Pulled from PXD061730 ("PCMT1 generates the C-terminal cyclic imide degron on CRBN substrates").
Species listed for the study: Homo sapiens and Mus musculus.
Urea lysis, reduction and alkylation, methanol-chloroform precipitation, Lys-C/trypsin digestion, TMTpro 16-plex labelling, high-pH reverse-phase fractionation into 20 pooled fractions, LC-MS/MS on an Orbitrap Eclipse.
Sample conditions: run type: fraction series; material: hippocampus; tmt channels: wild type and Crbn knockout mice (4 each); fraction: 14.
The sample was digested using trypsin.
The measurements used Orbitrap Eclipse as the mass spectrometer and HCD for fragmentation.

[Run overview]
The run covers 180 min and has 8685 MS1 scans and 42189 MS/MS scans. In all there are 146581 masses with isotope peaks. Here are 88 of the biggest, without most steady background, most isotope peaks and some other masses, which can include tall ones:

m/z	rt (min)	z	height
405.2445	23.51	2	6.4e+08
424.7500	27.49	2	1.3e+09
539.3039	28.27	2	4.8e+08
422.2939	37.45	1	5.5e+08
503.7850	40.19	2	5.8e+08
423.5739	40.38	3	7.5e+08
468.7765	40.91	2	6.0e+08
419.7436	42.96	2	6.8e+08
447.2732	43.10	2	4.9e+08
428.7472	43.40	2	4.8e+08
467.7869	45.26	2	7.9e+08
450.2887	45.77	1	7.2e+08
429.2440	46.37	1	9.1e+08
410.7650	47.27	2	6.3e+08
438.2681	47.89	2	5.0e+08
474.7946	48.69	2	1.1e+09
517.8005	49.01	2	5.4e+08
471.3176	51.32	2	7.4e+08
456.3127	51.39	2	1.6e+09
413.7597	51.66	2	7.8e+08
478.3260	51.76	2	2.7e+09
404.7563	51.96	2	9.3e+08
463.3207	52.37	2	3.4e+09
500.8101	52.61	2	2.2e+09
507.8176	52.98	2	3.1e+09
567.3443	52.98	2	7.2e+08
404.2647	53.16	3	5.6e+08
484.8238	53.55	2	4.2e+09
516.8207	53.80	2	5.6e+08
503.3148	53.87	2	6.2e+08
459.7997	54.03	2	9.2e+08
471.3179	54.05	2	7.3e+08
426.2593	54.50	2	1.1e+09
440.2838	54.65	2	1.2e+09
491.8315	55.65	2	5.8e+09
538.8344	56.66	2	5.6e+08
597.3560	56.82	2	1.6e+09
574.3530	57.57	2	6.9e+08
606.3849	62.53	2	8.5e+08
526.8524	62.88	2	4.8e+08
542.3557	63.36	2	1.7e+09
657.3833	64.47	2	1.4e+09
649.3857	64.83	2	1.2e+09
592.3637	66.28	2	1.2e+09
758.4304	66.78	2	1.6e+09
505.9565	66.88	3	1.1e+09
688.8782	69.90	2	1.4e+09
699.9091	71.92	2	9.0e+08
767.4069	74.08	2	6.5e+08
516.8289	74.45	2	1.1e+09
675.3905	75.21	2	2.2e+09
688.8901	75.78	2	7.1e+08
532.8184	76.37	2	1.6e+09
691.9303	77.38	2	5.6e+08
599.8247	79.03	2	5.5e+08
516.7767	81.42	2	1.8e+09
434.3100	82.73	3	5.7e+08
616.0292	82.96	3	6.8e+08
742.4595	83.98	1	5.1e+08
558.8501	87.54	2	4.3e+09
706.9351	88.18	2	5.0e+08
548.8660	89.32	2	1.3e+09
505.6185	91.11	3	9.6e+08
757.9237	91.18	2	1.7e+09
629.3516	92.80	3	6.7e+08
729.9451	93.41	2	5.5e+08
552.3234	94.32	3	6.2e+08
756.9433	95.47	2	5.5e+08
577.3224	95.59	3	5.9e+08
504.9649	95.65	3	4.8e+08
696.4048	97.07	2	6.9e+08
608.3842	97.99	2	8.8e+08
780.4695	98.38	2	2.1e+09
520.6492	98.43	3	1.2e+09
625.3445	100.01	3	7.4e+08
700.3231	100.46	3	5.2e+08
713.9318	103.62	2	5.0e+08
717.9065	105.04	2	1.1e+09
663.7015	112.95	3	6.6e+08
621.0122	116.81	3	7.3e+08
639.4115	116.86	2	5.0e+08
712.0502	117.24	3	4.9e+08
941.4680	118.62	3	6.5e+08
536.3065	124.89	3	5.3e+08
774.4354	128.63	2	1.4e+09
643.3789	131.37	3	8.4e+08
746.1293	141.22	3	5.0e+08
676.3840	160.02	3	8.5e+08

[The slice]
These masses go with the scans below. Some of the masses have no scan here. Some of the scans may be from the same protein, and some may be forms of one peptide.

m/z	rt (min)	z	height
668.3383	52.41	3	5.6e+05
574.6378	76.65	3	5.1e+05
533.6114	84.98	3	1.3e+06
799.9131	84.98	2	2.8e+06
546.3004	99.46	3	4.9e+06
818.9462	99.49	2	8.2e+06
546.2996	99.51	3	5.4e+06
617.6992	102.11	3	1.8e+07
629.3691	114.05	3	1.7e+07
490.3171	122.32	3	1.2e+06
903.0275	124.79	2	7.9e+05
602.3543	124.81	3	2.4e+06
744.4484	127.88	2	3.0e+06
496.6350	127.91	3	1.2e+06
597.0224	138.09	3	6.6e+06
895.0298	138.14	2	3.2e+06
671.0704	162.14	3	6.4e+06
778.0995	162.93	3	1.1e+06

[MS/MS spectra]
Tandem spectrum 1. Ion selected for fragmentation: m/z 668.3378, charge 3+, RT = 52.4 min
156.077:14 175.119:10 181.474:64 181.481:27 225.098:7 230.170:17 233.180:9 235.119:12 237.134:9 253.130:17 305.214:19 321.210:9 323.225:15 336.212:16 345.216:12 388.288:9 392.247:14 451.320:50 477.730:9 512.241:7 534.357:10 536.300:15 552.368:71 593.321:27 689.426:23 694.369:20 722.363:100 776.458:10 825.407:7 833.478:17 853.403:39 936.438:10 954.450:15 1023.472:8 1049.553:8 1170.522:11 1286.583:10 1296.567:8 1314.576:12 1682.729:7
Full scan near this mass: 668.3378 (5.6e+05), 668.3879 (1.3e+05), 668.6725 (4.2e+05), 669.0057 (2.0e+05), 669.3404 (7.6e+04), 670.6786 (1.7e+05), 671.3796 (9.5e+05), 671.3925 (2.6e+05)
Proposed peptides:
* [+304.2071]-SGSGEMTSEGSHTK[+304.2071] 99%
Source protein: Bridge-like lipid transfer protein family member 3B (Bltp3b, A2RSJ4)
Fragment assignments: 451.320 [y1]; 552.368 [y2]; 689.426 [y3]; 345.216 [y3++]; 776.458 [y4]; 833.478 [y5]; 1049.553 [y7]; 392.247 [b1]; 536.300 [b3]; 593.321 [b4]; 722.363 [b5]; 853.403 [b6]; 954.450 [b7]; 1170.522 [b9]; 1314.576 [b11]; 534.357 [y2-H2O]; 336.212 [y3-H2O++]; 936.438 [b7-H2O]; 1023.472 [b8-H2O]; 1296.567 [b11-H2O]; 694.369 [a5]; 825.407 [a6]; 1286.583 [a11]; 225.098 [SH internal]; 305.214 [whole tag]

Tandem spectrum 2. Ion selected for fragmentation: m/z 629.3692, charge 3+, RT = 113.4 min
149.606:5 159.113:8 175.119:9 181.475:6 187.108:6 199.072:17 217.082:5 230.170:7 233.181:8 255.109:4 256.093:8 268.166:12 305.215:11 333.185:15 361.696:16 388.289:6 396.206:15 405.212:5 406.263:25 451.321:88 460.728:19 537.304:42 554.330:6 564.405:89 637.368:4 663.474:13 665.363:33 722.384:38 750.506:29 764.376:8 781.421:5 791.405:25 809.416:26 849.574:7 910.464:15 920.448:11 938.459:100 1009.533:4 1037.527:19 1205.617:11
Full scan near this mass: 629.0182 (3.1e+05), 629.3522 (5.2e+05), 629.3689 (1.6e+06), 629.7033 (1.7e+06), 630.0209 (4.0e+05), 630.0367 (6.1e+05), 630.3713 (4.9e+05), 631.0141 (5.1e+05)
Proposed peptides:
* [+304.2071]-TMQGSEVVSVLK[+304.2071] 99%
Source protein: Programmed cell death 6-interacting protein (Pdcd6ip, Q9WU78)
Fragment assignments: 451.321 [y1]; 564.405 [y2]; 663.474 [y3]; 750.506 [y4]; 849.574 [y5]; 406.263 [b1]; 537.304 [b2]; 665.363 [b3]; 722.384 [b4]; 809.416 [b5]; 938.459 [b6]; 1037.527 [b7]; 791.405 [b5-H2O]; 920.448 [b6-H2O]; 1205.617 [b9-H2O]; 637.368 [a3]; 781.421 [a5]; 910.464 [a6]; 1009.533 [a7]; 159.113 [VS-CO internal]; 187.108 [VS internal]; 199.072 [SE-H2O internal]; 217.082 [SE internal]; 305.215 [whole tag]

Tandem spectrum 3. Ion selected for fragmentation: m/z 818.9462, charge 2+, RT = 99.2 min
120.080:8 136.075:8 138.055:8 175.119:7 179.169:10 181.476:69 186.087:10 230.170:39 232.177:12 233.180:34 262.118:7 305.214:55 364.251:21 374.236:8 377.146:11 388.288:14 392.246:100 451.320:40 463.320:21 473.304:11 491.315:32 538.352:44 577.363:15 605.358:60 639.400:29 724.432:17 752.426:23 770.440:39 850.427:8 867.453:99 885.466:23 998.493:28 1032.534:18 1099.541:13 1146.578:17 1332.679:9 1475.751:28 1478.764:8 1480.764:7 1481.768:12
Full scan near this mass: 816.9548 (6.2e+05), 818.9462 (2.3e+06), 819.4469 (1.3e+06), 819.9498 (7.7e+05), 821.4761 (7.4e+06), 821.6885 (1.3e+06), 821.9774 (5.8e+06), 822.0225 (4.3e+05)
Proposed peptides:
* [+304.2071]-SVNFDMTSK[+304.2071] 99%
Source protein: Programmed cell death 6-interacting protein (Pdcd6ip, Q9WU78)
Fragment assignments: 451.320 [y1]; 538.352 [y2]; 639.400 [y3]; 770.440 [y4]; 885.466 [y5]; 1032.534 [y6]; 1146.578 [y7]; 392.246 [b1]; 491.315 [b2]; 605.358 [b3]; 752.426 [b4]; 867.453 [b5]; 998.493 [b6]; 1099.541 [b7]; 473.304 [b2-H2O]; 850.427 [b5-NH3]; 364.251 [a1]; 463.320 [a2]; 577.363 [a3]; 724.432 [a4]; 262.118 [NF internal]; 377.146 [NFD internal]; 120.080 [imm. F]; 305.214 [whole tag]

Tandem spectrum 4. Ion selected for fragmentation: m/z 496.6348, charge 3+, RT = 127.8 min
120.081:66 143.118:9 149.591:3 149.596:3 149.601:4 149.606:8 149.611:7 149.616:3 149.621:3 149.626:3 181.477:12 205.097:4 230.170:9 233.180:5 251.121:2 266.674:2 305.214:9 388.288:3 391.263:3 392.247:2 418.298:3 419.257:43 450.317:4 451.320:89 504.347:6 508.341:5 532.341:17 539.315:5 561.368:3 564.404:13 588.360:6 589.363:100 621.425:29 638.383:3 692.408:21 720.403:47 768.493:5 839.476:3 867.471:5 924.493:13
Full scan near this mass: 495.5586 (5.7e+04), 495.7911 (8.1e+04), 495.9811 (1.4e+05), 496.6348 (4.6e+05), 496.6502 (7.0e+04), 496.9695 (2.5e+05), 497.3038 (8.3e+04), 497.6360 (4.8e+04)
Proposed peptides:
* [+304.2071]-NLGMFGIK[+304.2071] 99%
Source protein: Dihydrolipoyllysine-residue acetyltransferase component of pyruvate dehydrogenase complex, mitochondrial (Dlat, Q8BMF4)
Fragment assignments: 451.320 [y1]; 564.404 [y2]; 621.425 [y3]; 768.493 [y4]; 419.257 [b1]; 532.341 [b2]; 589.363 [b3]; 720.403 [b4]; 867.471 [b5]; 924.493 [b6]; 391.263 [a1]; 504.347 [a2]; 561.368 [a3]; 692.408 [a4]; 839.476 [a5]; 205.097 [FG internal]; 120.081 [imm. F]; 305.214 [whole tag]

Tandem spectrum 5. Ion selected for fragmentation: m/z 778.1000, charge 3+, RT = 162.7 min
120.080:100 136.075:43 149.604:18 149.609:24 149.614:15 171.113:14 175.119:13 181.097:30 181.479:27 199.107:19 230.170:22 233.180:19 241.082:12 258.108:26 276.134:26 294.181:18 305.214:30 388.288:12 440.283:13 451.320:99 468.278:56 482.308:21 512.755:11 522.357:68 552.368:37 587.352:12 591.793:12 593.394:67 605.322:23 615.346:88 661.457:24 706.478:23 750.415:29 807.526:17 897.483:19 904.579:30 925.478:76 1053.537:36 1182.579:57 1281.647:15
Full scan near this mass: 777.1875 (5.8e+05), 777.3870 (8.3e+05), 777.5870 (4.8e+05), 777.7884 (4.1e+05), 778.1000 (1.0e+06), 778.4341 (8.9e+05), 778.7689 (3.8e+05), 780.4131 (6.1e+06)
Proposed peptides:
* [+304.2071]-YFYFQEVFPTLAAK[+304.2071] 99%
Source protein: a variant or close relative of Programmed cell death 6-interacting protein (Pdcd6ip, Q9WU78)
Fragment assignments: 451.320 [y1]; 522.357 [y2]; 593.394 [y3]; 706.478 [y4]; 807.526 [y5]; 904.579 [y6]; 468.278 [b1]; 615.346 [b2]; 925.478 [b4]; 1053.537 [b5]; 1182.579 [b6]; 1281.647 [b7]; 440.283 [a1]; 587.352 [a2]; 750.415 [a3]; 897.483 [a4]; 171.113 [PT-CO internal]; 181.097 [PT-H2O internal]; 199.107 [PT internal]; 258.108 [QE internal]; 276.134 [FQ internal]; 120.080 [imm. F]; 136.075 [imm. Y]; 305.214 [whole tag]

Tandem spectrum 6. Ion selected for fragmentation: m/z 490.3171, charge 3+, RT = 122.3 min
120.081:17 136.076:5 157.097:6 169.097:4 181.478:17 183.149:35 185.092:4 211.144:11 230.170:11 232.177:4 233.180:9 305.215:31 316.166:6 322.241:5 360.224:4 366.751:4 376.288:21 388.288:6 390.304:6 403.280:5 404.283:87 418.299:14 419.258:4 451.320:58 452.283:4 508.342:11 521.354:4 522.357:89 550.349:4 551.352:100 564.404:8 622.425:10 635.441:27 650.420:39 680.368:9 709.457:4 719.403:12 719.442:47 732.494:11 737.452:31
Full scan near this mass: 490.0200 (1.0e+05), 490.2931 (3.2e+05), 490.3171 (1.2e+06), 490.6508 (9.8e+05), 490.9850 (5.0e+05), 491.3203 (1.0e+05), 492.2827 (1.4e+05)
Proposed peptides:
* [+304.2071]-VFVSPLAK[+304.2071] 99%
Source protein: Dihydrolipoyllysine-residue acetyltransferase component of pyruvate dehydrogenase complex, mitochondrial (Dlat, Q8BMF4)
Fragment assignments: 451.320 [y1]; 522.357 [y2]; 635.441 [y3]; 732.494 [y4]; 366.751 [y4++]; 404.283 [b1]; 551.352 [b2]; 650.420 [b3]; 737.452 [b4]; 719.442 [b4-H2O]; 376.288 [a1]; 622.425 [a3]; 709.457 [a4]; 157.097 [SP-CO internal]; 183.149 [PL-CO internal]; 185.092 [SP internal]; 211.144 [PL internal]; 120.081 [imm. F]; 305.215 [whole tag]

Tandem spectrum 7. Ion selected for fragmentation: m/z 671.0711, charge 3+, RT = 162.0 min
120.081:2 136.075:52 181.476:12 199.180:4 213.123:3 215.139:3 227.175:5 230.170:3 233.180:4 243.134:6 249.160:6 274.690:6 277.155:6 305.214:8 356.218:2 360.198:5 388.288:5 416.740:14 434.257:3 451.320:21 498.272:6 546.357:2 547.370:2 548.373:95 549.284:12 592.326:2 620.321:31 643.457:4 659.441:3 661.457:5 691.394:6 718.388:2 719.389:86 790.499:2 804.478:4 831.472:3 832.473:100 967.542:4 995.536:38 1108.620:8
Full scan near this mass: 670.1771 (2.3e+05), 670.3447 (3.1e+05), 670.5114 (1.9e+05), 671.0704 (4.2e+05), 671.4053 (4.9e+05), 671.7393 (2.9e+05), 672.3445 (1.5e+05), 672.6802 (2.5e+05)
Proposed peptides:
* [+304.2071]-EDAVLYLLEIPK[+304.2071] 99%
Source protein: Tight junction protein 2 (Tjp2, Q9Z0U1)
Fragment assignments: 451.320 [y1]; 548.373 [y2]; 274.690 [y2++]; 661.457 [y3]; 790.499 [y4]; 434.257 [b1]; 549.284 [b2]; 620.321 [b3]; 719.389 [b4]; 832.473 [b5]; 995.536 [b6]; 1108.620 [b7]; 592.326 [a3]; 691.394 [a4]; 804.478 [a5]; 967.542 [a6]; 199.180 [LL-CO internal]; 215.139 [LE-CO internal]; 227.175 [LL internal]; 243.134 [LE internal]; 249.160 [LY-CO internal]; 277.155 [LY internal]; 356.218 [LLE internal]; 136.075 [imm. Y]; 305.214 [whole tag]

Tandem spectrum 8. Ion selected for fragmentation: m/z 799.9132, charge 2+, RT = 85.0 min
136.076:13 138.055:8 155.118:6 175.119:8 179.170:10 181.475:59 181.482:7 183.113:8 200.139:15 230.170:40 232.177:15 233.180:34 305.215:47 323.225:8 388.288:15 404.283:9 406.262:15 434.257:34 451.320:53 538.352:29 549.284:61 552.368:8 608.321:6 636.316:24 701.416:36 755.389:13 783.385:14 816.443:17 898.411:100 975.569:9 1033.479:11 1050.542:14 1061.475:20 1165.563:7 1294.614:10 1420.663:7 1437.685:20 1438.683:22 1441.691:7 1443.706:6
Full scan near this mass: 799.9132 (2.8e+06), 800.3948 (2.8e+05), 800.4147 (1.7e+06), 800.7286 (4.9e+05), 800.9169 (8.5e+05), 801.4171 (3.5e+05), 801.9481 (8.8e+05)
Proposed peptides:
* [+304.2071]-EDSFDYSK[+304.2071] 99%
Source protein: Tight junction protein 2 (Tjp2, Q9Z0U1)
Fragment assignments: 451.320 [y1]; 538.352 [y2]; 701.416 [y3]; 816.443 [y4]; 1050.542 [y6]; 1165.563 [y7]; 434.257 [b1]; 549.284 [b2]; 636.316 [b3]; 783.385 [b4]; 898.411 [b5]; 1061.475 [b6]; 406.262 [a1]; 608.321 [a3]; 755.389 [a4]; 1033.479 [a6]; 136.076 [imm. Y]; 305.215 [whole tag]

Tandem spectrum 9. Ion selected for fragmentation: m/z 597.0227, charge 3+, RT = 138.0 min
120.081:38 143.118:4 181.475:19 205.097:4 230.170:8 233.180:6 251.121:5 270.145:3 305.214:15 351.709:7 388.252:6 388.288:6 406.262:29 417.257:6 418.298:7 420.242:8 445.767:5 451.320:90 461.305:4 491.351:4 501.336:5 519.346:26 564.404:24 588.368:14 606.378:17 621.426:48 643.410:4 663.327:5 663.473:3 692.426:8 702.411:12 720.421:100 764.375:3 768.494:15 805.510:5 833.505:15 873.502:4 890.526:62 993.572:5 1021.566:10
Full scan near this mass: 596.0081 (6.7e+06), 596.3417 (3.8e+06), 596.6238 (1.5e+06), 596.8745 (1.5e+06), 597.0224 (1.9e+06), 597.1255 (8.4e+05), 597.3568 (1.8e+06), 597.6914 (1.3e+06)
Relative to scan 4, this peptide measures about 301.16 Da heavier. Shared peaks include that scan's y1, y2, y3 and y4. Moved by the same mass: that scan's b1 to 720.421 (b4 here), b2 to 833.505 (b5 here), b3 to 890.526 (b6 here), b4 to 1021.566 (b7 here).
Proposed peptides:
* [+304.2071]-TISNLGMFGIK[+304.2071] 99%
Source protein: Dihydrolipoyllysine-residue acetyltransferase component of pyruvate dehydrogenase complex, mitochondrial (Dlat, Q8BMF4)
Fragment assignments: 451.320 [y1]; 564.404 [y2]; 621.426 [y3]; 768.494 [y4]; 406.262 [b1]; 519.346 [b2]; 606.378 [b3]; 720.421 [b4]; 833.505 [b5]; 890.526 [b6]; 1021.566 [b7]; 501.336 [b2-H2O]; 588.368 [b3-H2O]; 702.411 [b4-H2O]; 873.502 [b6-NH3]; 491.351 [a2]; 692.426 [a4]; 805.510 [a5]; 993.572 [a7]; 205.097 [FG internal]; 120.081 [imm. F]; 305.214 [whole tag]

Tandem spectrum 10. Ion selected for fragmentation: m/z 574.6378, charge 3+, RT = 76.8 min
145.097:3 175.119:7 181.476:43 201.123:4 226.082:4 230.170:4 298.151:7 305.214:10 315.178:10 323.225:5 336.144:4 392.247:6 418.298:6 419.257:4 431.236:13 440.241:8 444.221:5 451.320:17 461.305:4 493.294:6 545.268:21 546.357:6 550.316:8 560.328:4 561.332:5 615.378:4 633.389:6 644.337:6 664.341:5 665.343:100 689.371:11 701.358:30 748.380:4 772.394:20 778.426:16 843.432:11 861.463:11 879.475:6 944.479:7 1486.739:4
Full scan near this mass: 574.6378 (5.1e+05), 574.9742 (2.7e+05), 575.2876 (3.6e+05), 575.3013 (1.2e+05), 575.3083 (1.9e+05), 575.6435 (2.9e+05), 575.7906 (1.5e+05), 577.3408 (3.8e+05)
Proposed peptides:
* [+304.2071]-STGDITAAGVTEAS[-18.0106]R 85%
Source protein: Tight junction protein 2 (Tjp2, Q9Z0U1)
Fragment assignments: 175.119 [y1]; 315.178 [y3]; 444.221 [y4]; 545.268 [y5]; 644.337 [y6]; 701.358 [y7]; 772.394 [y8]; 843.432 [y9]; 944.479 [y10]; 392.247 [b1]; 493.294 [b2]; 550.316 [b3]; 665.343 [b4]; 778.426 [b5]; 879.475 [b6]; 298.151 [y3-NH3]; 861.463 [b6-H2O]; 201.123 [VT internal]; 305.214 [whole tag]

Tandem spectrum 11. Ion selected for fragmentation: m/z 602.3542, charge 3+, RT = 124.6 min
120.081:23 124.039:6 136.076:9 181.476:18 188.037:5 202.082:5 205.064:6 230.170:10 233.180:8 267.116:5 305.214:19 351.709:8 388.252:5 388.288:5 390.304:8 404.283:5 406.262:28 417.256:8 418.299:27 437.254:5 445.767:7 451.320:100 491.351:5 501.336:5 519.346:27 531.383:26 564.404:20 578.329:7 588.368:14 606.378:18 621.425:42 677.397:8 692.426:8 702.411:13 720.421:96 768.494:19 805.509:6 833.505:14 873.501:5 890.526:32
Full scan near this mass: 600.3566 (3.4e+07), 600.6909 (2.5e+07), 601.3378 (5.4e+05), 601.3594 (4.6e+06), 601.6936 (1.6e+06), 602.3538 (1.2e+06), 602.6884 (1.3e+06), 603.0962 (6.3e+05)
Compared with scan 9, this peptide measures about 15.99 Da heavier. Recurring here: scan 9's b3, b4, b5, b6, y1, y2, y3 and y4.
Proposed peptides:
* [+304.2071]-TISNLGM[+15.9949]FGIK[+304.2071] 99%
Source protein: Dihydrolipoyllysine-residue acetyltransferase component of pyruvate dehydrogenase complex, mitochondrial (Dlat, Q8BMF4)
Fragment assignments: 451.320 [y1]; 564.404 [y2]; 621.425 [y3]; 768.494 [y4]; 406.262 [b1]; 519.346 [b2]; 606.378 [b3]; 720.421 [b4]; 833.505 [b5]; 890.526 [b6]; 501.336 [b2-H2O]; 588.368 [b3-H2O]; 702.411 [b4-H2O]; 873.501 [b6-NH3]; 491.351 [a2]; 692.426 [a4]; 805.509 [a5]; 202.082 [SN internal]; 205.064 [GM[+15.9949] internal]; 120.081 [imm. F]; 305.214 [whole tag]

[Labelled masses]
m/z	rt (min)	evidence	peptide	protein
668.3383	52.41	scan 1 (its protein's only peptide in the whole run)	[+304.2071]-SGSGEMTSEGSHTK[+304.2071]	Bltp3b (rests on one peptide)
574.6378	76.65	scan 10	[+304.2071]-STGDITAAGVTEAS[-18.0106]R	Tjp2
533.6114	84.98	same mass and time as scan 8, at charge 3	[+304.2071]-EDSFDYSK[+304.2071]	Tjp2
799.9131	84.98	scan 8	[+304.2071]-EDSFDYSK[+304.2071]	Tjp2
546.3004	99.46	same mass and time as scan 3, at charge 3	[+304.2071]-SVNFDMTSK[+304.2071]	Pdcd6ip
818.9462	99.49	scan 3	[+304.2071]-SVNFDMTSK[+304.2071]	Pdcd6ip
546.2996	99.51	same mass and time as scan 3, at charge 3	[+304.2071]-SVNFDMTSK[+304.2071]	Pdcd6ip
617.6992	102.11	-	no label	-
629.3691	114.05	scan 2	[+304.2071]-TMQGSEVVSVLK[+304.2071]	Pdcd6ip
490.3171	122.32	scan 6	[+304.2071]-VFVSPLAK[+304.2071]	Dlat
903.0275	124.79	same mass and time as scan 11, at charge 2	[+304.2071]-TISNLGM[+15.9949]FGIK[+304.2071]	Dlat
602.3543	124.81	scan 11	[+304.2071]-TISNLGM[+15.9949]FGIK[+304.2071]	Dlat
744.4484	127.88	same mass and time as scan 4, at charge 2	[+304.2071]-NLGMFGIK[+304.2071]	Dlat
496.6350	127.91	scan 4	[+304.2071]-NLGMFGIK[+304.2071]	Dlat
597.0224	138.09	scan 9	[+304.2071]-TISNLGMFGIK[+304.2071]	Dlat
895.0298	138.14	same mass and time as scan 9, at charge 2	[+304.2071]-TISNLGMFGIK[+304.2071]	Dlat
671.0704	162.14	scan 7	[+304.2071]-EDAVLYLLEIPK[+304.2071]	Tjp2
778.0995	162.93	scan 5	[+304.2071]-YFYFQEVFPTLAAK[+304.2071]	a variant or close relative of Pdcd6ip

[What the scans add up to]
- Scans 2, 3 and 5: 3 peptides of Programmed cell death 6-interacting protein (Pdcd6ip, Q9WU78) or of its close relatives.
- Scans 4, 6, 9 and 11: 3 peptides of Dihydrolipoyllysine-residue acetyltransferase component of pyruvate dehydrogenase complex, mitochondrial (Dlat, Q8BMF4). These scans cover residues 350-357 and 559-569 of its 642 residues.
- Scans 7, 8 and 10: 3 peptides of Tight junction protein 2 (Tjp2, Q9Z0U1). These scans cover residues 441-455, 549-560 and 986-993 of its 1167 residues.